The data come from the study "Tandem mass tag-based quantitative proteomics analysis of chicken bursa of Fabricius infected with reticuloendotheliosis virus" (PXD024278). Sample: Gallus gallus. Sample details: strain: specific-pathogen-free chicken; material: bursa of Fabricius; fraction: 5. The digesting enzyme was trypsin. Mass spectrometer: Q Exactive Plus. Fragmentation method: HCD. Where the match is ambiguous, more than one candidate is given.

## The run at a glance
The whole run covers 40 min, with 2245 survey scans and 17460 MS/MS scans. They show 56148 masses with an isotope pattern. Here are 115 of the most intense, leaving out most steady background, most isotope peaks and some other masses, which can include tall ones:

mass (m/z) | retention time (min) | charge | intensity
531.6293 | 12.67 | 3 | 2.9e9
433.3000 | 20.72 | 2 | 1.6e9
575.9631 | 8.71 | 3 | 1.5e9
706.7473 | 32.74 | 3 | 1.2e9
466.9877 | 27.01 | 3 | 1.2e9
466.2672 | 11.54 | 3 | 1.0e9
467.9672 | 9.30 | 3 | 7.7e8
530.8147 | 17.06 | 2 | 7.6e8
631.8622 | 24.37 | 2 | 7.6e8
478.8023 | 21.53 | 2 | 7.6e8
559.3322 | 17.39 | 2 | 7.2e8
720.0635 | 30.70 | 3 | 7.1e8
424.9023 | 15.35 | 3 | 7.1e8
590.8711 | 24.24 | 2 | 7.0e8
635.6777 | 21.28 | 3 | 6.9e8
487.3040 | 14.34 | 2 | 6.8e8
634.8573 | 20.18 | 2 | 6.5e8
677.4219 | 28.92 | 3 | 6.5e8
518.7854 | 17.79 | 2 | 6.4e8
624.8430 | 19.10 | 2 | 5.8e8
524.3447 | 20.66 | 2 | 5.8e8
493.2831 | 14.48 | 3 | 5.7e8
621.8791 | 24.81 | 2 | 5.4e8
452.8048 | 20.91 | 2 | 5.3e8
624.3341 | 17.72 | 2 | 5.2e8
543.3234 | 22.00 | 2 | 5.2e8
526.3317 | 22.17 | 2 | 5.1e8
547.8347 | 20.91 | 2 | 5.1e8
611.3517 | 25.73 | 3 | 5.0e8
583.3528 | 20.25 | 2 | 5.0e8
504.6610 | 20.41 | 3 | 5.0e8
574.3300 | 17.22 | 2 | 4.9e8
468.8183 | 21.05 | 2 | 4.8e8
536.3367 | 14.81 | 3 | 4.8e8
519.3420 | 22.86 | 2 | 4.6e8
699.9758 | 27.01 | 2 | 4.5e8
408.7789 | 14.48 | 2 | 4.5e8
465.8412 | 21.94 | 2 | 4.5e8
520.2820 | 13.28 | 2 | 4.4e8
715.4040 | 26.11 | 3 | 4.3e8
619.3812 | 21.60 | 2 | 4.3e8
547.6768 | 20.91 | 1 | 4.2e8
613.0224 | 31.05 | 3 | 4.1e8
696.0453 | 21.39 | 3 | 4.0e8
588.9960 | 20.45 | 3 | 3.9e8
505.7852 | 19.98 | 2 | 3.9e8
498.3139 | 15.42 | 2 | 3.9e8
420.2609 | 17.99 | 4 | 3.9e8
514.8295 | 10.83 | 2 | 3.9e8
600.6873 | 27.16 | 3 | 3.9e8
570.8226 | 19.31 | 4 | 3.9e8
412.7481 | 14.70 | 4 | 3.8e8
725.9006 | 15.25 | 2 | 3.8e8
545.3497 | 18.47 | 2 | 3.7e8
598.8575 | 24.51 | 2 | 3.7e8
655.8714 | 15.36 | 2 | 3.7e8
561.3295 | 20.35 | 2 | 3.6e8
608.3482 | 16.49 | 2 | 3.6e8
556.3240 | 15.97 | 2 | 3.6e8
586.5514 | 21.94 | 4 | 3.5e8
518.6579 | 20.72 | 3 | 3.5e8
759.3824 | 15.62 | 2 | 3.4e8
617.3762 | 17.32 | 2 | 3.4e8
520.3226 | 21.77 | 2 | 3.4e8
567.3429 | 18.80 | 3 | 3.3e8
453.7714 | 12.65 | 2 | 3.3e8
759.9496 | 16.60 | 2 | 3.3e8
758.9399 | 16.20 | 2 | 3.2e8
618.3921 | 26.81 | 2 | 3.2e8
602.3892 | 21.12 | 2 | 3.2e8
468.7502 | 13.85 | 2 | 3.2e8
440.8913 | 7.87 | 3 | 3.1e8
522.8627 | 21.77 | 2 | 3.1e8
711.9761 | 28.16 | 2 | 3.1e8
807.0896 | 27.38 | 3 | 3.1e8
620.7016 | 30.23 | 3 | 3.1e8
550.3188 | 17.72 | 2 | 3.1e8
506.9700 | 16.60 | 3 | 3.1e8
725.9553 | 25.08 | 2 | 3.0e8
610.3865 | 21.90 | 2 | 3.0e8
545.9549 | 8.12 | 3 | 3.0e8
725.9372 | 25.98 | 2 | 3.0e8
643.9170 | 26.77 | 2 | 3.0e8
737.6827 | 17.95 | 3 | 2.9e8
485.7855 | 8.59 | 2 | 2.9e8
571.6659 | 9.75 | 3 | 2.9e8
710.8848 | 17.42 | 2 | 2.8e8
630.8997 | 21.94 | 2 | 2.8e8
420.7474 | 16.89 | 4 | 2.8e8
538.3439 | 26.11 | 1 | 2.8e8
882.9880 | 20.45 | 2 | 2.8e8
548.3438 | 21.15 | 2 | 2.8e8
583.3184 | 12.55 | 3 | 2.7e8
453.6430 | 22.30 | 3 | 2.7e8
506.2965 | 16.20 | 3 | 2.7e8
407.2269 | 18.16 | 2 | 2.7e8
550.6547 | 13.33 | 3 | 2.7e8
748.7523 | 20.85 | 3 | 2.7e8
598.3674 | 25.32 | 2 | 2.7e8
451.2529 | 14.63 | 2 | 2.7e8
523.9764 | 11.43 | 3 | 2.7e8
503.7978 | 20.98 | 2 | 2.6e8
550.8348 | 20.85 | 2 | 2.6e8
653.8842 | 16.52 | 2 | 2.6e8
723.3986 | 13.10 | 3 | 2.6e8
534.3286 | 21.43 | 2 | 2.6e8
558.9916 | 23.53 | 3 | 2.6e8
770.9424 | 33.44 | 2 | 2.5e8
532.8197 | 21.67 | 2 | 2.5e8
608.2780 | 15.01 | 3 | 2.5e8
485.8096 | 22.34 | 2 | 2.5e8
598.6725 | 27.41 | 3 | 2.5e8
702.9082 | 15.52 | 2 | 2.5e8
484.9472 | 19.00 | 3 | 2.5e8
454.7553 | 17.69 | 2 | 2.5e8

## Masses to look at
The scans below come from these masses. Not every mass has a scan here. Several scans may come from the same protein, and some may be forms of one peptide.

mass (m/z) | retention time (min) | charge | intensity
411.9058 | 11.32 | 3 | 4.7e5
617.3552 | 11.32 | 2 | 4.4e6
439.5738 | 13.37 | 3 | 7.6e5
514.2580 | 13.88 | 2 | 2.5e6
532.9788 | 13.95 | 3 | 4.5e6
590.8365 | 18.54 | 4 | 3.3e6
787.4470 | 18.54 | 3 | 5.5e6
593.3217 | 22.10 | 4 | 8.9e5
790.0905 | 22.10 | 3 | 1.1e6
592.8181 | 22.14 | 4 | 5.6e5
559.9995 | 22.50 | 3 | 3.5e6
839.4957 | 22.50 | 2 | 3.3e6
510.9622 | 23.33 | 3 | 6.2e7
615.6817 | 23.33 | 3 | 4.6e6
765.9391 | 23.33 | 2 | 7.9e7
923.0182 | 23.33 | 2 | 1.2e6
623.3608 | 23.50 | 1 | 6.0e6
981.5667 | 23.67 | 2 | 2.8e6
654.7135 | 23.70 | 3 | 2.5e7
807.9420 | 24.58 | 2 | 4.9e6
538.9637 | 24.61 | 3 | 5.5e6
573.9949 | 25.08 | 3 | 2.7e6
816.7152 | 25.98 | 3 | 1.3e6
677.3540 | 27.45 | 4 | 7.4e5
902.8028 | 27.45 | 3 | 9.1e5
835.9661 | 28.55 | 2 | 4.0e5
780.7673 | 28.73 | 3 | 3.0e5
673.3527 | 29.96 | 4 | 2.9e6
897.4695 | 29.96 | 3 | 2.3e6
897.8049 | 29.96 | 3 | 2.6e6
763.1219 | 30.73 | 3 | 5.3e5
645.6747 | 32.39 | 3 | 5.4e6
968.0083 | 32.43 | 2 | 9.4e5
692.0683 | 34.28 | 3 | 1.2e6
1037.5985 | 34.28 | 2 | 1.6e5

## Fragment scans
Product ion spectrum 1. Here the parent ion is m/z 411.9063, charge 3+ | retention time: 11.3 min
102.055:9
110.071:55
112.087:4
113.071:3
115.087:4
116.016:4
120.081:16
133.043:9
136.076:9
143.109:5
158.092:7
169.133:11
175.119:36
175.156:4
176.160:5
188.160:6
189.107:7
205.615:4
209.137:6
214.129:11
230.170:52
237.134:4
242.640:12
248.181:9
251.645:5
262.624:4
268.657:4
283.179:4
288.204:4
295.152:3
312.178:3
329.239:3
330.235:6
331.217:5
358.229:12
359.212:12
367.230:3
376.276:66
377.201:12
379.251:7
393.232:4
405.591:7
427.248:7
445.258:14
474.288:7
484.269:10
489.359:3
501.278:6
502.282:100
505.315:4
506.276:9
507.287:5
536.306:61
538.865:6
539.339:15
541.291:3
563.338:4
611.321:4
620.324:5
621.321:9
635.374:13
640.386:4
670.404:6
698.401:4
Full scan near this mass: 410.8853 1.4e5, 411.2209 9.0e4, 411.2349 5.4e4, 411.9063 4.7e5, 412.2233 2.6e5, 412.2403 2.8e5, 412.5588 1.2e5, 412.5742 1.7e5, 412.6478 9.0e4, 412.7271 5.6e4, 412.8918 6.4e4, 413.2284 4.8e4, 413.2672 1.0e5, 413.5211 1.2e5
What each peak is: 376.276 -> y1; 536.306 -> y2; 268.657 -> y2++; 635.374 -> y3; 358.229 -> b1; 445.258 -> b2; 502.282 -> b3; 698.401 -> b5; 427.248 -> b2-H2O; 484.269 -> b3-H2O; 330.235 -> a1; 474.288 -> a3; 670.404 -> a5; 133.043 -> imm C(cam); 230.170 -> intact tag
What it could be:
#1 [TMT6plex]-QSGPVC[Carbamidomethyl]K[TMT6plex] (0.99)
From: E3 ubiquitin-protein ligase UHRF (UHRF1, A0A8V1AJ28)

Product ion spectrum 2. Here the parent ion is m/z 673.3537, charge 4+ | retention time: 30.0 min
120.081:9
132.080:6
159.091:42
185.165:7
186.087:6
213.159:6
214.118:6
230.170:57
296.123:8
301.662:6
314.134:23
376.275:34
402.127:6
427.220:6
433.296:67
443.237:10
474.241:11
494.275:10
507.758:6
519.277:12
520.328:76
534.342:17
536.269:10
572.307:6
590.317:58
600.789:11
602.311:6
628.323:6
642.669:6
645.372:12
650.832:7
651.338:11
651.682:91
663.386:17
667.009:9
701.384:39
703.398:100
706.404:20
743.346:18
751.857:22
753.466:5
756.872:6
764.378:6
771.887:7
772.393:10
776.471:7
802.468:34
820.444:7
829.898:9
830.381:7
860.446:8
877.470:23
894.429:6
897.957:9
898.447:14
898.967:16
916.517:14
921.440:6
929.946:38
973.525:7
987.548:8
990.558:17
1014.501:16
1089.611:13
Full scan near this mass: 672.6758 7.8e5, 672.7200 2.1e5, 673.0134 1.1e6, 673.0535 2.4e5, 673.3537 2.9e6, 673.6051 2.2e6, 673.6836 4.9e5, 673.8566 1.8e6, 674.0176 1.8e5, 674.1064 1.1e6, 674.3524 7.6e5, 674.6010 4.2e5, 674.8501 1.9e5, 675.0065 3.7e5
What each peak is: 376.275 -> y1; 433.296 -> y2; 520.328 -> y3; 706.404 -> y4; 820.444 -> y5; 877.470 -> y6; 990.558 -> y7; 519.277 -> b3; 590.317 -> b4; 703.398 -> b5; 802.468 -> b6; 916.517 -> b7; 987.548 -> b8; 860.446 -> y6-NH3; 973.525 -> y7-NH3; 572.307 -> b4-H2O; 185.165 -> internal LV-CO; 186.087 -> internal NA; 213.159 -> internal LV; 214.118 -> internal VN; 402.127 -> internal DDNG; 159.091 -> imm W; 230.170 -> intact tag
What it could be:
#1 [TMT6plex]-AMSALVNANDDNGVVLGNWSGK[TMT6plex] (0.99)
From: Protein-glutamine gamma-glutamyltransferase 4 (RCJMB04_12c19, Q5ZK99)
Another precursor seems to contribute: [TMT6plex]-M[Oxidation]PQVPTDLLLETGK[TMT6plex] [z=3] - 534.342 -> y3; 602.311 -> b3; 663.386 -> y4; 701.384 -> b4; 776.471 -> y5

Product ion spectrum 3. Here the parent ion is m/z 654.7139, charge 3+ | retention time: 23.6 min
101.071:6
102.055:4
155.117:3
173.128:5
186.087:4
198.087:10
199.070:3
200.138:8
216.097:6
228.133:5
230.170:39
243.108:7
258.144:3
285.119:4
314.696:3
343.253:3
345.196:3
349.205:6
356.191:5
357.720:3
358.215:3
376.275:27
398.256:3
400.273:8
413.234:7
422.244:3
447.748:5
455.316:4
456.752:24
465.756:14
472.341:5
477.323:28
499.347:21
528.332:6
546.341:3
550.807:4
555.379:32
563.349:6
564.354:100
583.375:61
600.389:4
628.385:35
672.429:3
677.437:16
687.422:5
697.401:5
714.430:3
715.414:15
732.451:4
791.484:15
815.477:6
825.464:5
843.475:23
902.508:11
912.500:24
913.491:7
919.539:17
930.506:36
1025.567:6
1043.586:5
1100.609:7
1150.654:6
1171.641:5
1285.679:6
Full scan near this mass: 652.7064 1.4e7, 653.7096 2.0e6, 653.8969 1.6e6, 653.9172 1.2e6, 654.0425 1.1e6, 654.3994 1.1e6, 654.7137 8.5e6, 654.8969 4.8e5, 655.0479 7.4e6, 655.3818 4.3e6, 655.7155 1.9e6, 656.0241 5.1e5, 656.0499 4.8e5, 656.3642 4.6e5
What each peak is: 376.275 -> y1; 477.323 -> y2; 564.354 -> y3; 677.437 -> y4; 791.484 -> y5; 919.539 -> y7; 343.253 -> b1; 400.273 -> b2; 499.347 -> b3; 628.385 -> b4; 715.414 -> b5; 843.475 -> b6; 930.506 -> b7; 1043.586 -> b8; 1100.609 -> b9; 1171.641 -> b10; 1285.679 -> b11; 546.341 -> y3-H2O; 902.508 -> y7-NH3; 697.401 -> b5-H2O; 825.464 -> b6-H2O; 912.500 -> b7-H2O; 913.491 -> b7-NH3; 1025.567 -> b8-H2O; 600.389 -> a4; 687.422 -> a5; 815.477 -> a6; 186.087 -> internal AN; 198.087 -> internal SQ-H2O; 200.138 -> internal NI-CO; 216.097 -> internal SQ; 228.133 -> internal NI; 243.108 -> internal GAN; 258.144 -> internal SIG; 356.191 -> internal IGAN; 101.071 -> imm Q; 102.055 -> imm E; 230.170 -> intact tag
What it could be:
#1 [TMT6plex]-LGVESQSIGANISTK[TMT6plex] (0.99)
From: Protein-glutamine gamma-glutamyltransferase 4 (RCJMB04_12c19, Q5ZK99)

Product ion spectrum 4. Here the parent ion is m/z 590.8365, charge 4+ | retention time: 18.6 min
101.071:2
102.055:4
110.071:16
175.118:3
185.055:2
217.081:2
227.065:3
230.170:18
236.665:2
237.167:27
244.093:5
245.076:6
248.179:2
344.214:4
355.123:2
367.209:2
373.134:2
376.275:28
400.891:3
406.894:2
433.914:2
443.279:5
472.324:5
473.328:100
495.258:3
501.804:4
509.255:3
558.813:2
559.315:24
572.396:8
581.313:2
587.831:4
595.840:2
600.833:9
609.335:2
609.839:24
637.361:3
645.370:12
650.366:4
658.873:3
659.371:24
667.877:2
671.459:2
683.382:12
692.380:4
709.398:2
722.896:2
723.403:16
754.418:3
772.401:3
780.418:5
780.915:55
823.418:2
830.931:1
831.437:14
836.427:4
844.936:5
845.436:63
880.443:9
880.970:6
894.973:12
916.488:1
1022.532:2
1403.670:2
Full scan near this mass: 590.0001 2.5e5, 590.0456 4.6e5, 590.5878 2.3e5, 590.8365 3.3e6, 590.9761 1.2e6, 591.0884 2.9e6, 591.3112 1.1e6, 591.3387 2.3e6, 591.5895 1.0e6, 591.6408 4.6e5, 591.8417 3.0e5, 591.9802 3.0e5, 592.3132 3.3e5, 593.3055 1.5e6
What each peak is: 376.275 -> y1; 473.328 -> y2; 237.167 -> y2++; 572.396 -> y3; 671.459 -> y4; 344.214 -> b1; 443.279 -> b2; 501.804 -> b5++; 559.315 -> b6++; 609.839 -> b7++; 659.371 -> b8++; 723.403 -> b9++; 780.915 -> b10++; 845.436 -> b11++; 894.973 -> b12++; 600.833 -> b7-H2O++; 650.366 -> b8-H2O++; 772.401 -> b10-NH3++; 836.427 -> b11-H2O++; 217.081 -> internal DT; 227.065 -> internal N[Deamidated]E-H2O; 244.093 -> internal QN[Deamidated]; 245.076 -> internal N[Deamidated]E; 355.123 -> internal QN[Deamidated]E-H2O; 373.134 -> internal QN[Deamidated]E; 101.071 -> imm Q; 102.055 -> imm E; 230.170 -> intact tag
What it could be:
#1 [TMT6plex]-NVSDK[TMT6plex]DTVQN[Deamidated]EVVPK[TMT6plex] (0.95)
From: Protein-glutamine gamma-glutamyltransferase 4 (RCJMB04_12c19, Q5ZK99)

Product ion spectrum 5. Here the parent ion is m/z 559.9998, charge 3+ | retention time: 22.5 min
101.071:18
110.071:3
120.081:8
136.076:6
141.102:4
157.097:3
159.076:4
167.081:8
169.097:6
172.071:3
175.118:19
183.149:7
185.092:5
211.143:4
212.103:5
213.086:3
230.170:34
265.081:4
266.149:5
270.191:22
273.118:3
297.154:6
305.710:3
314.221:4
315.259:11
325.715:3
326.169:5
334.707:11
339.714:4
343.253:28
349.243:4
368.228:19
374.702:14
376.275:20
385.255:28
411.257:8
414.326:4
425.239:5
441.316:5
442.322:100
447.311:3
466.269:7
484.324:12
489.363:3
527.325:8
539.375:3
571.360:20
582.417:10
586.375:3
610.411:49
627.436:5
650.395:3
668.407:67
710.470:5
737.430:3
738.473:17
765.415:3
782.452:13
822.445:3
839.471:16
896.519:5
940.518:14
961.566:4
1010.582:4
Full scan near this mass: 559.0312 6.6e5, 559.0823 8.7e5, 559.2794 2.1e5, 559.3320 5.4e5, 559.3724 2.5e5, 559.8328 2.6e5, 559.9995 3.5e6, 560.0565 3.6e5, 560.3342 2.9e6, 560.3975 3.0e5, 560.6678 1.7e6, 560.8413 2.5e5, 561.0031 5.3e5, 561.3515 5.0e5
What each peak is: 175.118 -> y1; 385.255 -> y3; 484.324 -> y4; 571.360 -> y5; 668.407 -> y6; 334.707 -> y6++; 782.452 -> y7; 839.471 -> y8; 940.518 -> y9; 343.253 -> b1; 442.322 -> b2; 539.375 -> b3; 610.411 -> b4; 738.473 -> b5; 1010.582 -> b8; 270.191 -> y2-H2O; 368.228 -> y3-NH3; 650.395 -> y6-H2O; 822.445 -> y8-NH3; 315.259 -> a1; 414.326 -> a2; 582.417 -> a4; 710.470 -> a5; 141.102 -> internal PA-CO; 157.097 -> internal PS-CO; 159.076 -> internal TG; 167.081 -> internal PS-H2O; 169.097 -> internal PA; 172.071 -> internal GN; 183.149 -> internal PI-CO; 185.092 -> internal PS; 211.143 -> internal PI; 212.103 -> internal NP; 273.118 -> internal TGN; 297.154 -> internal PAQ; 101.071 -> imm Q; 230.170 -> intact tag
What it could be:
#1 [TMT6plex]-IVPAQTGNPSVPIR (0.99)
From: Major histocompatibility complex B, class II beta chain DMB2 (DMB2, A0A8V0XAR1)

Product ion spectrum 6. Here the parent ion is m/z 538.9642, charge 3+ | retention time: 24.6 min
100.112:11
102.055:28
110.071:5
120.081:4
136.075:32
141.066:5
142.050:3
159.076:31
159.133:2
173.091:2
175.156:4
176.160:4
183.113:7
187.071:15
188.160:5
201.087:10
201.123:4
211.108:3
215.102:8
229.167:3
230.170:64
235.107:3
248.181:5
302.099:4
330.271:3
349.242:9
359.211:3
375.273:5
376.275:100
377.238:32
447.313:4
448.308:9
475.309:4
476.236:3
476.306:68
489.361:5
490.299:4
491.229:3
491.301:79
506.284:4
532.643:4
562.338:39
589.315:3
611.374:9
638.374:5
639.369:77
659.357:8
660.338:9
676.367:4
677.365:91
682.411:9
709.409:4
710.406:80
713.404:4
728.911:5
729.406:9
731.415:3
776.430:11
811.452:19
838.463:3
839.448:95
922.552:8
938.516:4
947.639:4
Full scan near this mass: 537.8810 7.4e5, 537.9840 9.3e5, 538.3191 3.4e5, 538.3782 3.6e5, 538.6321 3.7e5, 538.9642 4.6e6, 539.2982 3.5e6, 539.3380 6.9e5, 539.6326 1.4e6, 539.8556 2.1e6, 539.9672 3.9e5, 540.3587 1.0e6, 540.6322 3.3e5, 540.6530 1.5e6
What each peak is: 376.275 -> y1; 491.301 -> y2; 562.338 -> y3; 677.365 -> y4; 776.430 -> y5; 377.238 -> b1; 476.306 -> b2; 639.369 -> b3; 710.406 -> b4; 839.448 -> b5; 938.516 -> b6; 659.357 -> y4-H2O; 660.338 -> y4-NH3; 349.242 -> a1; 448.308 -> a2; 611.374 -> a3; 682.411 -> a4; 811.452 -> a5; 159.076 -> internal N[Deamidated]A-CO; 173.091 -> internal AE-CO; 187.071 -> internal N[Deamidated]A; 201.087 -> internal AE; 215.102 -> internal VN[Deamidated]; 235.107 -> internal YA; 302.099 -> internal N[Deamidated]AD; 102.055 -> imm E; 120.081 -> imm F; 136.075 -> imm Y; 230.170 -> intact tag
What it could be:
#1 [TMT6plex]-FVYAEVN[Deamidated]ADK[TMT6plex] (0.99)
From: Protein-glutamine gamma-glutamyltransferase 4 (RCJMB04_12c19, Q5ZK99)

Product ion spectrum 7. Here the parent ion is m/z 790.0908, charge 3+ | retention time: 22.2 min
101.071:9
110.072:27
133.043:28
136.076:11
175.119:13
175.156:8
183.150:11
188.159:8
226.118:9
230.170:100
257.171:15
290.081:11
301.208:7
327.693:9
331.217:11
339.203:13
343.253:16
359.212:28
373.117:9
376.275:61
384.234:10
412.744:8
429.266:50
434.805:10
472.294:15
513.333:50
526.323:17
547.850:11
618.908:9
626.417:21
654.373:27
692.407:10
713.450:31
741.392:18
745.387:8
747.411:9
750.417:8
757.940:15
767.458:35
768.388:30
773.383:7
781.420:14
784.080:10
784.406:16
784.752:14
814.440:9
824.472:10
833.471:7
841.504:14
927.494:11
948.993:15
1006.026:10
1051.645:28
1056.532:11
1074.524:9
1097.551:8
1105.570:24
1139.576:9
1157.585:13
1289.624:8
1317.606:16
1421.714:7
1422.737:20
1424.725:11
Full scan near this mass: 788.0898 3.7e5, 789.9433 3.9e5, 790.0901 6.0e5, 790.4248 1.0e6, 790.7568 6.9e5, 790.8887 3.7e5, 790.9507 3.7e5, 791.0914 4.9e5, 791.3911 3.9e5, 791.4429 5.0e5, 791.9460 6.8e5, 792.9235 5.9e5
What each peak is: 376.275 -> y1; 513.333 -> y2; 257.171 -> y2++; 626.417 -> y3; 713.450 -> y4; 841.504 -> y5; 1051.645 -> y7; 301.208 -> b1; 429.266 -> b2; 526.323 -> b3; 654.373 -> b4; 767.458 -> b5; 927.494 -> b6; 1056.532 -> b7; 1157.585 -> b8; 1317.606 -> b9; 824.472 -> y5-NH3; 412.744 -> y5-NH3++; 1424.725 -> y10-NH3; 1139.576 -> b8-H2O; 1289.624 -> a9; 784.080 -> precursor-H2O+++; 784.406 -> precursor-NH3+++; 226.118 -> internal QP; 290.081 -> internal C[Carbamidomethyl]E; 339.203 -> internal PQL; 101.071 -> imm Q; 110.072 -> imm H; 133.043 -> imm C(cam); 230.170 -> intact tag
What it could be:
#1 [TMT6plex]-AQPQLC[Carbamidomethyl]ETC[Carbamidomethyl]PLQSLHK[TMT6plex] (0.99)
From: TBC1 domain family member 1 (TBC1D1, A0A8V0YRV2)

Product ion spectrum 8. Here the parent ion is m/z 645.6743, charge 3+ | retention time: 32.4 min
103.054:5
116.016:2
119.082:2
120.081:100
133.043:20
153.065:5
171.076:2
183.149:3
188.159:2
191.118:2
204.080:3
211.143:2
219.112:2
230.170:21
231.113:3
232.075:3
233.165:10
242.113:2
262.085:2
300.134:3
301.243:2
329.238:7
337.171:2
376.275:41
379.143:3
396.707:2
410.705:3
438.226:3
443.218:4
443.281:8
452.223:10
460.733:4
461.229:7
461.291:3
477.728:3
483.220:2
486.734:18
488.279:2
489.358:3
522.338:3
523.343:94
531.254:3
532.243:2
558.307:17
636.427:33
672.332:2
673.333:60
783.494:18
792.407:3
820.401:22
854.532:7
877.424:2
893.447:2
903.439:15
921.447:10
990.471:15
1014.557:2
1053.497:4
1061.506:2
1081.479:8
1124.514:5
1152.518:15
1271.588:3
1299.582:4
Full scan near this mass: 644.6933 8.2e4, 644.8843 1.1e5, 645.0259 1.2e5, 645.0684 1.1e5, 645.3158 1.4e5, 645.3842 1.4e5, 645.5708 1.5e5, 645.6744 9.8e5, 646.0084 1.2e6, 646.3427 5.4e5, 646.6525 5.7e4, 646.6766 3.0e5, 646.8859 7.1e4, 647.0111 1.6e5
What each peak is: 376.275 -> y1; 523.343 -> y2; 636.427 -> y3; 783.494 -> y4; 854.532 -> y5; 1014.557 -> y6; 329.238 -> b1; 443.281 -> b2; 558.307 -> b3; 673.333 -> b4; 820.401 -> b5; 921.447 -> b6; 1081.479 -> b7; 1152.518 -> b8; 1299.582 -> b9; 903.439 -> b6-H2O; 301.243 -> a1; 792.407 -> a5; 1124.514 -> a8; 1271.588 -> a9; 191.118 -> internal AF-CO; 204.080 -> internal C[Carbamidomethyl]A-CO; 219.112 -> internal AF; 232.075 -> internal C[Carbamidomethyl]A; 262.085 -> internal TC[Carbamidomethyl]; 379.143 -> internal C[Carbamidomethyl]AF; 120.081 -> imm F; 133.043 -> imm C(cam); 230.170 -> intact tag
What it could be:
#1 [TMT6plex]-VNN[Deamidated]DFTC[Carbamidomethyl]AFIFK[TMT6plex] (0.98)
From: Protein-glutamine gamma-glutamyltransferase 4 (RCJMB04_12c19, Q5ZK99)

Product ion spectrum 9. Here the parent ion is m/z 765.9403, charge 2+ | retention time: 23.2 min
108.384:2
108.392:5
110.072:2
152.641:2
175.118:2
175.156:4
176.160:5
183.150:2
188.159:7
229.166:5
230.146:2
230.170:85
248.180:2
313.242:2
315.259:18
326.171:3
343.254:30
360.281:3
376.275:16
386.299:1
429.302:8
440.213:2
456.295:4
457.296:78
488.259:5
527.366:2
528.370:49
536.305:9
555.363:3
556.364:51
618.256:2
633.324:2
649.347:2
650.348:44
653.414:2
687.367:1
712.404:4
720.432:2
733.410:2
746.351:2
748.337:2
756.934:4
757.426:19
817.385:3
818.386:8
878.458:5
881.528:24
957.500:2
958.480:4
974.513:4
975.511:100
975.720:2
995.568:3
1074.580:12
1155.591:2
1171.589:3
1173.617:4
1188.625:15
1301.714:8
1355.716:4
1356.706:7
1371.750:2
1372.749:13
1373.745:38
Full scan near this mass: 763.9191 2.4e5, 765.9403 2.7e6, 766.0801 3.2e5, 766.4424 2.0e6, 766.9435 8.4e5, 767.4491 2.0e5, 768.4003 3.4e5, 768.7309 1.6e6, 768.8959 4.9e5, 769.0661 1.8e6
What each peak is: 376.275 -> y1; 536.305 -> y2; 650.348 -> y3; 878.458 -> y5; 975.511 -> y6; 488.259 -> y6++; 1074.580 -> y7; 1188.625 -> y8; 343.254 -> b1; 457.296 -> b2; 556.364 -> b3; 653.414 -> b4; 881.528 -> b6; 995.568 -> b7; 1155.591 -> b8; 633.324 -> y3-NH3; 957.500 -> y6-H2O; 958.480 -> y6-NH3; 1171.589 -> y8-NH3; 315.259 -> a1; 429.302 -> a2; 528.370 -> a3; 756.934 -> precursor-H2O++; 757.426 -> precursor-NH3++; 326.171 -> internal PLD; 440.213 -> internal PLDN; 230.170 -> intact tag
What it could be:
#1 [TMT6plex]-LNVPLDNC[Carbamidomethyl]K[TMT6plex] (0.99)
From: Protein-glutamine gamma-glutamyltransferase 4 (RCJMB04_12c19, Q5ZK99)

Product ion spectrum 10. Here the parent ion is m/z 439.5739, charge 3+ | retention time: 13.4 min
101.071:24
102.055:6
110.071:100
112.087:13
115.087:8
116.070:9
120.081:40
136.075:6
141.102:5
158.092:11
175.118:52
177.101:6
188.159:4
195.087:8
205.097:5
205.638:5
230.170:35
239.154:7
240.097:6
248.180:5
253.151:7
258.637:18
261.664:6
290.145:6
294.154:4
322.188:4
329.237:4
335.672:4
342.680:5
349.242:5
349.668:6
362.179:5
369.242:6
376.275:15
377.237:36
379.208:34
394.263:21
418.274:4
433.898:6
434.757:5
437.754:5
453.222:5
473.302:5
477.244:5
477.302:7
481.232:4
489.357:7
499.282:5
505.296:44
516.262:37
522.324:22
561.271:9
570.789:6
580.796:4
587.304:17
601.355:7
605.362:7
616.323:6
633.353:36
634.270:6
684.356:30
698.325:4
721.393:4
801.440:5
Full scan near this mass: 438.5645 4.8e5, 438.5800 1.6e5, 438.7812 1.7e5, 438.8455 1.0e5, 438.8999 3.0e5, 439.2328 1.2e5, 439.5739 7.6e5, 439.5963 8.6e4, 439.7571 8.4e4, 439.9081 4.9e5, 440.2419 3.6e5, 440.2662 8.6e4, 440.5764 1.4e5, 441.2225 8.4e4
What each peak is: 175.118 -> y1; 322.188 -> y2; 379.208 -> y3; 516.262 -> y4; 258.637 -> y4++; 587.304 -> y5; 294.154 -> y5++; 684.356 -> y6; 342.680 -> y6++; 377.237 -> b1; 505.296 -> b2; 633.353 -> b3; 801.440 -> b5; 158.092 -> y1-NH3; 362.179 -> y3-NH3; 616.323 -> b3-NH3; 349.242 -> a1; 477.302 -> a2; 605.362 -> a3; 433.898 -> precursor-NH3+++; 177.101 -> internal GF-CO; 195.087 -> internal HG; 205.097 -> internal GF; 101.071 -> imm Q; 110.071 -> imm H; 112.087 -> imm R-NH3; 120.081 -> imm F; 230.170 -> intact tag
What it could be:
#1 [TMT6plex]-FQQPAHGFR (0.99)
From: RING-type E3 ubiquitin transferase (MUL1L, A0A8V0YSN4)

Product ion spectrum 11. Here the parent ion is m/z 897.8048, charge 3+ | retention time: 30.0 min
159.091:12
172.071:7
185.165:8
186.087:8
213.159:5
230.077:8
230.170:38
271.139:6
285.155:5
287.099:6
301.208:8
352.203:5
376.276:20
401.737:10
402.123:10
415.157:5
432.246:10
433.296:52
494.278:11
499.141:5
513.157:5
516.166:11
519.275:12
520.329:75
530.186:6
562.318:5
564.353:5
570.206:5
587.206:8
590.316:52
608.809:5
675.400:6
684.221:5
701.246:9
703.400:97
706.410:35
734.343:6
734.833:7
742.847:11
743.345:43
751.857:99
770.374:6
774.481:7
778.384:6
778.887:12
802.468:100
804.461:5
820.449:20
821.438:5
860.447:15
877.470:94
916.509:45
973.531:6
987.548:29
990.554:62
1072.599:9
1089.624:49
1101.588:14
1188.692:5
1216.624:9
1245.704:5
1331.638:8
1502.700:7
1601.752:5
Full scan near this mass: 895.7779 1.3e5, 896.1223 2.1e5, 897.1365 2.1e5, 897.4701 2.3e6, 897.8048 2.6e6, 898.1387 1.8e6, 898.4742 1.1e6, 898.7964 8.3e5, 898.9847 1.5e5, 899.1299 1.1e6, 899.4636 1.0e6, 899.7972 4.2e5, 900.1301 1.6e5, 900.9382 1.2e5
What each peak is: 376.276 -> y1; 433.296 -> y2; 520.329 -> y3; 706.410 -> y4; 820.449 -> y5; 877.470 -> y6; 990.554 -> y7; 1089.624 -> y8; 1188.692 -> y9; 1245.704 -> y10; 301.208 -> b1; 432.246 -> b2; 519.275 -> b3; 590.316 -> b4; 703.400 -> b5; 802.468 -> b6; 916.509 -> b7; 987.548 -> b8; 1101.588 -> b9; 1216.624 -> b10; 1331.638 -> b11; 1502.700 -> b13; 860.447 -> y6-NH3; 973.531 -> y7-NH3; 1072.599 -> y8-NH3; 562.318 -> a4; 675.400 -> a5; 172.071 -> internal NG; 185.165 -> internal LV-CO; 186.087 -> internal NA; 213.159 -> internal LV; 230.077 -> internal ND; 271.139 -> internal NGV; 285.155 -> internal VNA; 287.099 -> internal DNG; 402.123 -> internal DDNG; 415.157 -> internal NAND; 159.091 -> imm W; 230.170 -> intact tag
What it could be:
#1 [TMT6plex]-AMSALVNANDDNGVVLGNWSGK[TMT6plex] via the M+1 peak (0.99)
From: Protein-glutamine gamma-glutamyltransferase 4 (RCJMB04_12c19, Q5ZK99)

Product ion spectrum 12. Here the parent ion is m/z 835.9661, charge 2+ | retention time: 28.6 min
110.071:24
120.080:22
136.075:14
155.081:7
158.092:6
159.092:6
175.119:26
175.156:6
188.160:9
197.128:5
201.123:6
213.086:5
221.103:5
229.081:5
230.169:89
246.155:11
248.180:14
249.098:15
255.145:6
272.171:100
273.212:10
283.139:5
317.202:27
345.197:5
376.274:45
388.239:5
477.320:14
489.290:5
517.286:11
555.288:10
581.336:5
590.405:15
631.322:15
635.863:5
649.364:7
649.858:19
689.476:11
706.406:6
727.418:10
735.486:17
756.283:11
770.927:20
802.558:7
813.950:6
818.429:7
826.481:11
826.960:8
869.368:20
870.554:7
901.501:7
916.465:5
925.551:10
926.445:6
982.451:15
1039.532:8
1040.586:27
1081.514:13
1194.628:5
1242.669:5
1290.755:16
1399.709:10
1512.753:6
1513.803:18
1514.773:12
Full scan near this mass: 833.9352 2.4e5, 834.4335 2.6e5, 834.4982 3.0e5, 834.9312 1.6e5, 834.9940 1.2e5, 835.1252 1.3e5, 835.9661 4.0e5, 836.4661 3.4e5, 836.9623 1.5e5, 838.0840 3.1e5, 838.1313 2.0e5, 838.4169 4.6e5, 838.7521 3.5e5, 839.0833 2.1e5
What each peak is: -
What it could be: no reliable match

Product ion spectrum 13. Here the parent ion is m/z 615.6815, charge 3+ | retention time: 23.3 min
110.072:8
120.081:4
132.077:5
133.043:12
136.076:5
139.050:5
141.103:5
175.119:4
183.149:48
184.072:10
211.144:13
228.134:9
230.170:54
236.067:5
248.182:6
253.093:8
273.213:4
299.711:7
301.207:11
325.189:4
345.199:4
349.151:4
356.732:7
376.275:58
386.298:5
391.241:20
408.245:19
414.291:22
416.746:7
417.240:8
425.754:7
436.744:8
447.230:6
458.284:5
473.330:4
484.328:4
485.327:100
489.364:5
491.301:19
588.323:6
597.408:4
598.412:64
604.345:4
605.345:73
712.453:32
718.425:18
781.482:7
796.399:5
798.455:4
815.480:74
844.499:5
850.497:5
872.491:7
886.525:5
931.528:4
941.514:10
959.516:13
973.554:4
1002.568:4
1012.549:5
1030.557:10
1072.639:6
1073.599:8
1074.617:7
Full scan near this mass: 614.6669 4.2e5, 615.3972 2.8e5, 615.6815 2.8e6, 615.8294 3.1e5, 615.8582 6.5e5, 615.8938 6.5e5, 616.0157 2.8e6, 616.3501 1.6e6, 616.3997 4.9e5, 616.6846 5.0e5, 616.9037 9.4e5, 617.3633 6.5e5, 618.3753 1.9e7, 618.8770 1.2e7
What each peak is: 376.275 -> y1; 491.301 -> y2; 605.345 -> y3; 718.425 -> y4; 815.480 -> y5; 408.245 -> y5++; 886.525 -> y6; 973.554 -> y7; 301.207 -> b1; 414.291 -> b2; 485.327 -> b3; 598.412 -> b4; 712.453 -> b5; 872.491 -> b6; 959.516 -> b7; 1030.557 -> b8; 588.323 -> y3-NH3; 798.455 -> y5-NH3; 941.514 -> b7-H2O; 1012.549 -> b8-H2O; 273.213 -> a1; 386.298 -> a2; 931.528 -> a7; 183.149 -> internal PI-CO; 211.144 -> internal PI; 228.134 -> internal LN; 325.189 -> internal PIN; 133.043 -> imm C(cam); 230.170 -> intact tag
What it could be:
#1 [TMT6plex]-ALALNC[Carbamidomethyl]SAPINDK[TMT6plex] (0.99)
From: E3 ubiquitin-protein ligase UHRF (UHRF1, A0A8V1AJ28)

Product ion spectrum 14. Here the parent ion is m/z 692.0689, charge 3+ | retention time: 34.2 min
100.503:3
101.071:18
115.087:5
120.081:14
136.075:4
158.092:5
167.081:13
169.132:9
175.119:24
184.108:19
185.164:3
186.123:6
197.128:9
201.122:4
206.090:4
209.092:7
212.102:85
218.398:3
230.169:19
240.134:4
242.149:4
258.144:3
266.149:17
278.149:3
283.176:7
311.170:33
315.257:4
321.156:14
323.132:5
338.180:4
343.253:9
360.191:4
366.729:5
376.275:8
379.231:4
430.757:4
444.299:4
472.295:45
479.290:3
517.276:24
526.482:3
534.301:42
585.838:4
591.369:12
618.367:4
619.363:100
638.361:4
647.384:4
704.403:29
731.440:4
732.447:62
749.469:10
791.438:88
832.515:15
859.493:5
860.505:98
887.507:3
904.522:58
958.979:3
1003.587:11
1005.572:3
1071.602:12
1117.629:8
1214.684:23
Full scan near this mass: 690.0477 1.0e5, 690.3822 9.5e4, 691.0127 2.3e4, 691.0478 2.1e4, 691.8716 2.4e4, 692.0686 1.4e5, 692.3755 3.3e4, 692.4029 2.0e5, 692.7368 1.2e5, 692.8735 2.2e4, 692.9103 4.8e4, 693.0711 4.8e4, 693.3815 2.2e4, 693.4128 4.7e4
What each peak is: 175.119 -> y1; 338.180 -> y2; 534.301 -> y4; 647.384 -> y5; 704.403 -> y6; 791.438 -> y7; 904.522 -> y8; 1003.587 -> y9; 1117.629 -> y10; 1214.684 -> y11; 343.253 -> b1; 472.295 -> b2; 619.363 -> b3; 732.447 -> b4; 860.505 -> b5; 1071.602 -> b7; 158.092 -> y1-NH3; 321.156 -> y2-NH3; 517.276 -> y4-NH3; 315.257 -> a1; 444.299 -> a2; 591.369 -> a3; 832.515 -> a5; 169.132 -> internal PV-CO; 184.108 -> internal PN-CO; 197.128 -> internal PV; 201.122 -> internal IS; 212.102 -> internal PN; 240.134 -> internal ISG-H2O; 242.149 -> internal IQ; 258.144 -> internal ISG; 311.170 -> internal PNV; 360.191 -> internal PVY; 101.071 -> imm Q; 120.081 -> imm F; 136.075 -> imm Y; 230.169 -> intact tag
What it could be:
#1 [TMT6plex]-LEFIQPNVISGIPVYR (0.99)
From: 2-oxoisovalerate dehydrogenase subunit alpha (BCKDHA, A0A8V0XT23)

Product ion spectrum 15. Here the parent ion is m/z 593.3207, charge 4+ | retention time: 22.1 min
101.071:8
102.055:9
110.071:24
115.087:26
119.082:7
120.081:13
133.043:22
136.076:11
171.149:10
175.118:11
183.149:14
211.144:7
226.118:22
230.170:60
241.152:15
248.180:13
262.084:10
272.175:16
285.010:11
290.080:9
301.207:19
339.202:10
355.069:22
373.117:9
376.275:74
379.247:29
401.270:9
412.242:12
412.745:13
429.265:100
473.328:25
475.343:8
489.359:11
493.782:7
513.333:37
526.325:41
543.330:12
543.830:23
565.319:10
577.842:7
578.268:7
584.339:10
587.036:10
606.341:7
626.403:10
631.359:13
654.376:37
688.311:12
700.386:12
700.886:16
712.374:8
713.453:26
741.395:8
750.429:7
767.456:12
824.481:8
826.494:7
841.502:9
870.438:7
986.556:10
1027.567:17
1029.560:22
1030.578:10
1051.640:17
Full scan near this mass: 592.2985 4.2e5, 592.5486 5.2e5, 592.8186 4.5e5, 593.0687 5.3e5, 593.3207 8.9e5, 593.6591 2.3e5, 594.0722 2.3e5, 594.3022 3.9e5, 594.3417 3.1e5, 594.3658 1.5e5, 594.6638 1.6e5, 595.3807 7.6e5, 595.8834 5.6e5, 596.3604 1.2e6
What each peak is: 376.275 -> y1; 513.333 -> y2; 713.453 -> y4; 841.502 -> y5; 1051.640 -> y7; 606.341 -> y8++; 301.207 -> b1; 429.265 -> b2; 526.325 -> b3; 654.376 -> b4; 767.456 -> b5; 824.481 -> y5-NH3; 412.745 -> y5-NH3++; 712.374 -> y10-H2O++; 412.242 -> b2-NH3; 750.429 -> b5-NH3; 401.270 -> a2; 183.149 -> internal PL-CO; 211.144 -> internal PL; 226.118 -> internal QP; 262.084 -> internal TC[Carbamidomethyl]; 290.080 -> internal C[Carbamidomethyl]E; 339.202 -> internal PQL; 101.071 -> imm Q; 102.055 -> imm E; 110.071 -> imm H; 133.043 -> imm C(cam); 230.170 -> intact tag
What it could be:
#1 [TMT6plex]-AQPQLC[Carbamidomethyl]ETC[Carbamidomethyl]PLQSLHK[TMT6plex] via the M+2 peak (0.99)
From: TBC1 domain family member 1 (TBC1D1, A0A8V0YRV2)

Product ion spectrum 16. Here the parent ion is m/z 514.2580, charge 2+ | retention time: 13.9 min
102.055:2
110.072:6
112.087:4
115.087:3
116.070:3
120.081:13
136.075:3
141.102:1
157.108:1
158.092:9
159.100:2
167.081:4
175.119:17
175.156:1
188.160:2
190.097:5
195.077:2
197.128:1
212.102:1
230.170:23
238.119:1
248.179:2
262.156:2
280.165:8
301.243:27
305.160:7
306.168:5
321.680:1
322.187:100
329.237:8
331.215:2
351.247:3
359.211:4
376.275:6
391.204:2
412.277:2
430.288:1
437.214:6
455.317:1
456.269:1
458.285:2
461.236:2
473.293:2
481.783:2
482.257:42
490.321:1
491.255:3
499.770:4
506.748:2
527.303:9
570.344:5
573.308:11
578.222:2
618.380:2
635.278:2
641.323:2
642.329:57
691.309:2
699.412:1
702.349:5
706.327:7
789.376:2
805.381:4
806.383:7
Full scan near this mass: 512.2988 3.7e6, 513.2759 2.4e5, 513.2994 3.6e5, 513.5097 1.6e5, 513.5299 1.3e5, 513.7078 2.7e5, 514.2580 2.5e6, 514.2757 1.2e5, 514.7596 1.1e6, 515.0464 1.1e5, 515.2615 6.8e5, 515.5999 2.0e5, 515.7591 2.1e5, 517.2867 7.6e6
What each peak is: -
What it could be: not identified

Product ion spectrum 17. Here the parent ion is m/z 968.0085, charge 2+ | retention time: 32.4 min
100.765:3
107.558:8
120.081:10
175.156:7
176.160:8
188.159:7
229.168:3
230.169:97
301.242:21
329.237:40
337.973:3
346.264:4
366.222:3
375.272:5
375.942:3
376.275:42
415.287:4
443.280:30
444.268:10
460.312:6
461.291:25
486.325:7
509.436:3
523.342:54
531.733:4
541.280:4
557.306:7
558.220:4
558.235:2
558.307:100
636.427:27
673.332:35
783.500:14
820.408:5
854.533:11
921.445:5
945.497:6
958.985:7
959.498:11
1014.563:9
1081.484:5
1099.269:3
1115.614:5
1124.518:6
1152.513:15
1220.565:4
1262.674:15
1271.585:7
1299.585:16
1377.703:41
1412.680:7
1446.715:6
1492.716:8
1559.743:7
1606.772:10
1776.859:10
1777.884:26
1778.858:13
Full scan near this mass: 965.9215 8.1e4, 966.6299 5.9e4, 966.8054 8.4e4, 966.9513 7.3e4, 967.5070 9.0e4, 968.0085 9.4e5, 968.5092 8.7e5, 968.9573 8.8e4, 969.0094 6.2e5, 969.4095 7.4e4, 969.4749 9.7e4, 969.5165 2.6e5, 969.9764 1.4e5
The same neutral mass as scan 8, in a different charge state and at about the same time. Shared peaks include scan 8's b8, b9, y1, y2, y3, y4, y5 and y6.
What each peak is: 376.275 -> y1; 523.342 -> y2; 636.427 -> y3; 783.500 -> y4; 854.533 -> y5; 1014.563 -> y6; 1115.614 -> y7; 1262.674 -> y8; 1377.703 -> y9; 1492.716 -> y10; 1606.772 -> y11; 329.237 -> b1; 443.280 -> b2; 558.307 -> b3; 673.332 -> b4; 820.408 -> b5; 921.445 -> b6; 1081.484 -> b7; 1152.513 -> b8; 1299.585 -> b9; 1412.680 -> b10; 1559.743 -> b11; 541.280 -> b3-NH3; 301.242 -> a1; 415.287 -> a2; 1124.518 -> a8; 1271.585 -> a9; 959.498 -> precursor-NH3++; 120.081 -> imm F; 230.169 -> intact tag
What it could be:
#1 [TMT6plex]-VNN[Deamidated]DFTC[Carbamidomethyl]AFIFK[TMT6plex] (0.99)
From: Protein-glutamine gamma-glutamyltransferase 4 (RCJMB04_12c19, Q5ZK99)

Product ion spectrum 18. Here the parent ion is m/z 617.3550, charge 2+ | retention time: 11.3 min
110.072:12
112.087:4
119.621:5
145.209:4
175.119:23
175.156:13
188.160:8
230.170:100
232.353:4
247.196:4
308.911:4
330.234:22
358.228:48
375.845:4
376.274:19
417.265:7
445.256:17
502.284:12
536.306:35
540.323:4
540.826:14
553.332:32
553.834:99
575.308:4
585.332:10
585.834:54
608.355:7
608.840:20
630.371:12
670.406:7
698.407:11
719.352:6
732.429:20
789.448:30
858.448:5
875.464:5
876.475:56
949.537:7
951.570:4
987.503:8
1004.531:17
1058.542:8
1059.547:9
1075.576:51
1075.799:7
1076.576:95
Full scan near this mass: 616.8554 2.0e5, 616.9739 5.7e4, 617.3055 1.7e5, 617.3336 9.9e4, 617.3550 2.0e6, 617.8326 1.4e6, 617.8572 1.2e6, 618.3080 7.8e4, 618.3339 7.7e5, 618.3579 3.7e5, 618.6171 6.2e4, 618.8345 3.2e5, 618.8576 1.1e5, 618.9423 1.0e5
Same neutral mass as scan 1, in a different charge state and at about the same time. Shared peaks include scan 1's b1, b2, b3, b5, y1 and y2.
What each peak is: 376.274 -> y1; 536.306 -> y2; 732.429 -> y4; 789.448 -> y5; 876.475 -> y6; 358.228 -> b1; 445.256 -> b2; 502.284 -> b3; 698.407 -> b5; 858.448 -> b6; 330.234 -> a1; 417.265 -> a2; 670.406 -> a5; 608.355 -> precursor-H2O++; 608.840 -> precursor-NH3++; 230.170 -> intact tag
What it could be:
#1 [TMT6plex]-QSGPVC[Carbamidomethyl]K[TMT6plex] (0.98)
From: E3 ubiquitin-protein ligase UHRF (UHRF1, A0A8V1AJ28)

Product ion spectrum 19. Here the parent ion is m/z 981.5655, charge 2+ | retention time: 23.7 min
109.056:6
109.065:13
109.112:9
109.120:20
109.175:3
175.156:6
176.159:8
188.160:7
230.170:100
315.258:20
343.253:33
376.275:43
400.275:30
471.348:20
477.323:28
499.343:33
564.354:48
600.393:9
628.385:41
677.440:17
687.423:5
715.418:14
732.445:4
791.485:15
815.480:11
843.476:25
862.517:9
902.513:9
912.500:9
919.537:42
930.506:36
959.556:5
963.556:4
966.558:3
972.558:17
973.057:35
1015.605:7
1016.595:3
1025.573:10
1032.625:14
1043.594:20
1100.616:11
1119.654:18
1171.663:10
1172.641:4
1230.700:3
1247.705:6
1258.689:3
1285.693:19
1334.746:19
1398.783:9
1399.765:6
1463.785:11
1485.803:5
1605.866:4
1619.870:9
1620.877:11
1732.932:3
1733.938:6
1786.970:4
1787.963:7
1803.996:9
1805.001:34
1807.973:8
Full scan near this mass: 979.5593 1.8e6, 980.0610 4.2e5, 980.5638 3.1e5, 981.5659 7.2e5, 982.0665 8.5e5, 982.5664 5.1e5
Same neutral mass as scan 3, in a different charge state and at about the same time. Recurring here: that scan's b9, b11, y1, y2, y3, y4, y5 and y7.
What each peak is: 376.275 -> y1; 477.323 -> y2; 564.354 -> y3; 677.440 -> y4; 791.485 -> y5; 862.517 -> y6; 919.537 -> y7; 1032.625 -> y8; 1119.654 -> y9; 1247.705 -> y10; 1334.746 -> y11; 1463.785 -> y12; 1619.870 -> y14; 343.253 -> b1; 400.275 -> b2; 499.343 -> b3; 628.385 -> b4; 715.418 -> b5; 843.476 -> b6; 930.506 -> b7; 1043.594 -> b8; 1100.616 -> b9; 1285.693 -> b11; 1398.783 -> b12; 1485.803 -> b13; 902.513 -> y7-NH3; 1015.605 -> y8-NH3; 912.500 -> b7-H2O; 1025.573 -> b8-H2O; 315.258 -> a1; 471.348 -> a3; 600.393 -> a4; 687.423 -> a5; 815.480 -> a6; 972.558 -> precursor-H2O++; 973.057 -> precursor-NH3++; 230.170 -> intact tag; 1620.877 -> y14 13C
What it could be:
#1 [TMT6plex]-LGVESQSIGANISTK[TMT6plex] (0.99)
From: Protein-glutamine gamma-glutamyltransferase 4 (RCJMB04_12c19, Q5ZK99)

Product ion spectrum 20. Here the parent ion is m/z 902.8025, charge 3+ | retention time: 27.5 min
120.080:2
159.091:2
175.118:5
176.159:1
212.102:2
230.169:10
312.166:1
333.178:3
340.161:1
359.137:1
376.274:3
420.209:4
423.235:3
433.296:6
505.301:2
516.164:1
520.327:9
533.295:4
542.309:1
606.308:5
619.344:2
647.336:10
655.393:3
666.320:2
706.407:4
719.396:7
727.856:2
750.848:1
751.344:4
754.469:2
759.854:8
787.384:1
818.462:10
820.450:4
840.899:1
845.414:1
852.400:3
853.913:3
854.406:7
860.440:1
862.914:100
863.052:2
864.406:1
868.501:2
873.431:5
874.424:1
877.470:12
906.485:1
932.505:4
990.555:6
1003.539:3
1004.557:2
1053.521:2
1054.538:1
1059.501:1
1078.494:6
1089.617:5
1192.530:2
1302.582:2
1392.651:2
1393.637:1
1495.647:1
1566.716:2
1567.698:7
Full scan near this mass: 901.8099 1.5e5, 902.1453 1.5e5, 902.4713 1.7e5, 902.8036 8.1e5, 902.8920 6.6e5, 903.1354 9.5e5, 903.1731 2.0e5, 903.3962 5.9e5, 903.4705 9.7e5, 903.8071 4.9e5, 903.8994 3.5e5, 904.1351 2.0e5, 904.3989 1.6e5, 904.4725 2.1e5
Against scan 2, this peptide measures about 16.00 Da heavier. The peaks in common include scan 2's y1, y2, y3, y4, y5, y6 and y7. Shifted by that mass: that scan's b4 to 606.308, b5 to 719.396, b6 to 818.462, b7 to 932.505, b8 to 1003.539.
What each peak is: 376.274 -> y1; 433.296 -> y2; 520.327 -> y3; 706.407 -> y4; 820.450 -> y5; 877.470 -> y6; 990.555 -> y7; 1089.617 -> y8; 606.308 -> b4; 719.396 -> b5; 818.462 -> b6; 932.505 -> b7; 1003.539 -> b8; 860.440 -> y6-NH3; 542.309 -> b4-CH4SO; 655.393 -> b5-CH4SO; 754.469 -> b6-CH4SO; 868.501 -> b7-CH4SO; 159.091 -> imm W; 230.169 -> intact tag
What it could be:
#1 [TMT6plex]-AM[Oxidation]SALVNANDDNGVVLGNWSGK[TMT6plex] (0.99)
From: Protein-glutamine gamma-glutamyltransferase 4 (RCJMB04_12c19, Q5ZK99)

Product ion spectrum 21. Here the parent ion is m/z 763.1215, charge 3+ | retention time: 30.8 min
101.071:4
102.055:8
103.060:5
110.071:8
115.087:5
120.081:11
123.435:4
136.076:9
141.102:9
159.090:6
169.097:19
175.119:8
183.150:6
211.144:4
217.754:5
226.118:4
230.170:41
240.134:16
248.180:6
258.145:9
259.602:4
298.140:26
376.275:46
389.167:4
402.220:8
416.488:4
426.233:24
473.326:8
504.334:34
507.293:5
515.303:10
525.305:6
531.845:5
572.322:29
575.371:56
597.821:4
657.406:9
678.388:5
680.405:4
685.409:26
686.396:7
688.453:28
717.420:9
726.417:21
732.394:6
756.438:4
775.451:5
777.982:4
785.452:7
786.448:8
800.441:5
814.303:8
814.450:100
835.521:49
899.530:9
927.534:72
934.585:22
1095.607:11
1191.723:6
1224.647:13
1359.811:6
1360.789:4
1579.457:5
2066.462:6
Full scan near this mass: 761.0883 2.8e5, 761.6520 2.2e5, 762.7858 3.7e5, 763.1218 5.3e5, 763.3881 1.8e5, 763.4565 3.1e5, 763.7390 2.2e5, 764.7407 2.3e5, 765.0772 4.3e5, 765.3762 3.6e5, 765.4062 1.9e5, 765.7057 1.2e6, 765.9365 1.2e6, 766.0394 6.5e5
What each peak is: -
What it could be: unidentified

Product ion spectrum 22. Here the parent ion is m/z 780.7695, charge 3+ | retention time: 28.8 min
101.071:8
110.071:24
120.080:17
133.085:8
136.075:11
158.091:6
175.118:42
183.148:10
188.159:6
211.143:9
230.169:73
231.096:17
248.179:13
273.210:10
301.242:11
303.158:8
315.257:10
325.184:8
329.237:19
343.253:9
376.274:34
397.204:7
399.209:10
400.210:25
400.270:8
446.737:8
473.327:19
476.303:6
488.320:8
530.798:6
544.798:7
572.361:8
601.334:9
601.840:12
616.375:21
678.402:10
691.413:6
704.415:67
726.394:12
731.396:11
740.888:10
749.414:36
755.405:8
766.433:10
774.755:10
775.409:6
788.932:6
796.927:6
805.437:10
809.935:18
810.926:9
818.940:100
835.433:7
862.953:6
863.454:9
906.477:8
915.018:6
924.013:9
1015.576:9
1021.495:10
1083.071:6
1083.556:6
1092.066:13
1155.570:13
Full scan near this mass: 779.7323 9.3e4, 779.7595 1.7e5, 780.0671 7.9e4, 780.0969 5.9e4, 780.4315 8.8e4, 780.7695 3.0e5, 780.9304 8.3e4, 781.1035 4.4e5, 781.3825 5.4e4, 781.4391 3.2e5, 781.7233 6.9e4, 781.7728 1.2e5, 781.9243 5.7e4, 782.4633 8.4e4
What each peak is: 175.118 -> y1; 616.375 -> y6; 731.396 -> y7; 329.237 -> b1; 476.303 -> b2; 726.394 -> b4; 704.415 -> b8++; 805.437 -> b10++; 862.953 -> b11++; 158.091 -> y1-NH3; 796.927 -> b10-NH3++; 301.242 -> a1; 774.755 -> precursor-H2O+++; 120.080 -> imm F; 230.169 -> intact tag; 863.454 -> b11++ 13C
What it could be:
#1 [TMT6plex]-VFLDPNK[TMT6plex]LSDDGTVALR and a sodium ion in place of a proton (+21.982 Da), position not fixed by the fragments (0.40)
From: Prolyl endopeptidase (PREP, A0A8V0YJW4), if the peptide is right

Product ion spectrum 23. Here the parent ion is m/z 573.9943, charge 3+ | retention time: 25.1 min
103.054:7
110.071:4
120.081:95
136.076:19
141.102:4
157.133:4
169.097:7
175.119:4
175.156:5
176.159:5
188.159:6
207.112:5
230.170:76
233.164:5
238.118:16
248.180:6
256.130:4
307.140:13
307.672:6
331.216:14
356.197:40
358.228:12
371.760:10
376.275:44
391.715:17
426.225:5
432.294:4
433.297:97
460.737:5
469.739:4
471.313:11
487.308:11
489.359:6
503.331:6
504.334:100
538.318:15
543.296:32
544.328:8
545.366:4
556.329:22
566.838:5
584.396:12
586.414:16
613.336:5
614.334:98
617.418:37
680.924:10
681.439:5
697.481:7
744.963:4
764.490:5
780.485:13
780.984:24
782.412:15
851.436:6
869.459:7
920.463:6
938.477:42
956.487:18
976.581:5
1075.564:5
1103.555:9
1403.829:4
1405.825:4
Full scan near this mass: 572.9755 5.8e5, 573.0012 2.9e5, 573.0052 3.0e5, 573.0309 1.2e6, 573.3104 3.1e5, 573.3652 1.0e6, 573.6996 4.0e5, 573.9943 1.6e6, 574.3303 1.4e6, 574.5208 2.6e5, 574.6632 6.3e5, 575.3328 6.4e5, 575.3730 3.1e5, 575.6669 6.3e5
What each peak is: 376.275 -> y1; 433.297 -> y2; 504.334 -> y3; 617.418 -> y4; 764.490 -> y5; 331.216 -> b1; 543.296 -> b3; 614.334 -> b4; 869.459 -> b7; 956.487 -> b8; 1103.555 -> b9; 487.308 -> y3-NH3; 851.436 -> b7-H2O; 938.477 -> b8-H2O; 1075.564 -> a9; 141.102 -> internal AP-CO; 169.097 -> internal AP; 238.118 -> internal PAS-H2O; 256.130 -> internal PAS; 120.081 -> imm F; 230.170 -> intact tag
What it could be:
#1 [TMT6plex]-TPDAPASSFLAGK[TMT6plex] (0.99)
From: Zinc finger protein 346 (ZNF346, A0A8V0Y5K8)

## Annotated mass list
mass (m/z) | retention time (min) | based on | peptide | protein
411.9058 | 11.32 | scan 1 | [TMT6plex]-QSGPVC[Carbamidomethyl]K[TMT6plex] | UHRF1
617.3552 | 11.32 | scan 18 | [TMT6plex]-QSGPVC[Carbamidomethyl]K[TMT6plex] | UHRF1
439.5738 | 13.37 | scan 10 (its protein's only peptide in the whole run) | [TMT6plex]-FQQPAHGFR | MUL1L (rests on one peptide)
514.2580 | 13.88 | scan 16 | unlabelled | -
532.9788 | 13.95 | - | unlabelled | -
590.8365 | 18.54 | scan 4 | [TMT6plex]-NVSDK[TMT6plex]DTVQN[Deamidated]EVVPK[TMT6plex] | Protein-glutamine gamma-glutamyltransferase 4 (Q5ZK99)
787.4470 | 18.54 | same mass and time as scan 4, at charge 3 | [TMT6plex]-NVSDK[TMT6plex]DTVQN[Deamidated]EVVPK[TMT6plex] | Protein-glutamine gamma-glutamyltransferase 4 (Q5ZK99)
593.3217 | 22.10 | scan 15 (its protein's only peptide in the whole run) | [TMT6plex]-AQPQLC[Carbamidomethyl]ETC[Carbamidomethyl]PLQSLHK[TMT6plex] via the M+2 peak | TBC1D1 (rests on one peptide)
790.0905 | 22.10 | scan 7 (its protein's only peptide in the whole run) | [TMT6plex]-AQPQLC[Carbamidomethyl]ETC[Carbamidomethyl]PLQSLHK[TMT6plex] | TBC1D1 (rests on one peptide)
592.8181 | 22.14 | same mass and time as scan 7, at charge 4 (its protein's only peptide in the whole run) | [TMT6plex]-AQPQLC[Carbamidomethyl]ETC[Carbamidomethyl]PLQSLHK[TMT6plex] | TBC1D1 (rests on one peptide)
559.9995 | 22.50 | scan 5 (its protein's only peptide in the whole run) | [TMT6plex]-IVPAQTGNPSVPIR | DMB2 (rests on one peptide)
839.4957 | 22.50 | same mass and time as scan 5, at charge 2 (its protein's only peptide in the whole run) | [TMT6plex]-IVPAQTGNPSVPIR | DMB2 (rests on one peptide)
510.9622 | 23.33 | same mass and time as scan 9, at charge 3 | [TMT6plex]-LNVPLDNC[Carbamidomethyl]K[TMT6plex] | Protein-glutamine gamma-glutamyltransferase 4 (Q5ZK99)
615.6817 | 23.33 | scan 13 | [TMT6plex]-ALALNC[Carbamidomethyl]SAPINDK[TMT6plex] | UHRF1
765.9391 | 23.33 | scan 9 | [TMT6plex]-LNVPLDNC[Carbamidomethyl]K[TMT6plex] | Protein-glutamine gamma-glutamyltransferase 4 (Q5ZK99)
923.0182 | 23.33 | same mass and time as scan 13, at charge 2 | [TMT6plex]-ALALNC[Carbamidomethyl]SAPINDK[TMT6plex] | UHRF1
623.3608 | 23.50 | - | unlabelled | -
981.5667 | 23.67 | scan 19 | [TMT6plex]-LGVESQSIGANISTK[TMT6plex] | Protein-glutamine gamma-glutamyltransferase 4 (Q5ZK99)
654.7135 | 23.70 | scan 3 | [TMT6plex]-LGVESQSIGANISTK[TMT6plex] | Protein-glutamine gamma-glutamyltransferase 4 (Q5ZK99)
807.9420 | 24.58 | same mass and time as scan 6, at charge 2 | [TMT6plex]-FVYAEVN[Deamidated]ADK[TMT6plex] | Protein-glutamine gamma-glutamyltransferase 4 (Q5ZK99)
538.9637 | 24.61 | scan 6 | [TMT6plex]-FVYAEVN[Deamidated]ADK[TMT6plex] | Protein-glutamine gamma-glutamyltransferase 4 (Q5ZK99)
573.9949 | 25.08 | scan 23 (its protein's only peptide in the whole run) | [TMT6plex]-TPDAPASSFLAGK[TMT6plex] | ZNF346 (rests on one peptide)
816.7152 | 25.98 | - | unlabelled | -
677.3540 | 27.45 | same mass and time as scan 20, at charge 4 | [TMT6plex]-AM[Oxidation]SALVNANDDNGVVLGNWSGK[TMT6plex] | Protein-glutamine gamma-glutamyltransferase 4 (Q5ZK99)
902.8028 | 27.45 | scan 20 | [TMT6plex]-AM[Oxidation]SALVNANDDNGVVLGNWSGK[TMT6plex] | Protein-glutamine gamma-glutamyltransferase 4 (Q5ZK99)
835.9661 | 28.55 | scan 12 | unlabelled | -
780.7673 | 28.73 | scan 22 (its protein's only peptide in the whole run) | [TMT6plex]-VFLDPNK[TMT6plex]LSDDGTVALR and a sodium ion in place of a proton (+21.982 Da), position not fixed by the fragments (only a guess) | PREP, if the peptide is right (rests on one peptide)
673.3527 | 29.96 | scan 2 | [TMT6plex]-AMSALVNANDDNGVVLGNWSGK[TMT6plex] | Protein-glutamine gamma-glutamyltransferase 4 (Q5ZK99)
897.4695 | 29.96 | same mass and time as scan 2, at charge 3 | [TMT6plex]-AMSALVNANDDNGVVLGNWSGK[TMT6plex] | Protein-glutamine gamma-glutamyltransferase 4 (Q5ZK99)
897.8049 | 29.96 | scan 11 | [TMT6plex]-AMSALVNANDDNGVVLGNWSGK[TMT6plex] via the M+1 peak | Protein-glutamine gamma-glutamyltransferase 4 (Q5ZK99)
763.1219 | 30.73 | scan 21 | unlabelled | -
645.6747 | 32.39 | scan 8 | [TMT6plex]-VNN[Deamidated]DFTC[Carbamidomethyl]AFIFK[TMT6plex] | Protein-glutamine gamma-glutamyltransferase 4 (Q5ZK99)
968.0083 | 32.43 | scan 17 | [TMT6plex]-VNN[Deamidated]DFTC[Carbamidomethyl]AFIFK[TMT6plex] | Protein-glutamine gamma-glutamyltransferase 4 (Q5ZK99)
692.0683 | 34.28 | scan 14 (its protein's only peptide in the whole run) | [TMT6plex]-LEFIQPNVISGIPVYR | BCKDHA (rests on one peptide)
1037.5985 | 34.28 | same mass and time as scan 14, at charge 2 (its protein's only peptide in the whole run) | [TMT6plex]-LEFIQPNVISGIPVYR | BCKDHA (rests on one peptide)

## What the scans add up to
- Scans 1, 13 and 18: 2 peptides of E3 ubiquitin-protein ligase UHRF (UHRF1, A0A8V1AJ28). These scans cover residues 347-353 and 557-569 of its 825 residues.
- Scans 2, 3, 4, 6, 8, 9, 11, 17, 19 and 20: 6 peptides of Protein-glutamine gamma-glutamyltransferase 4 (RCJMB04_12c19, Q5ZK99). These scans cover residues 214-235, 383-392, 409-423, 479-493, 624-635 and 638-646 of its 709 residues.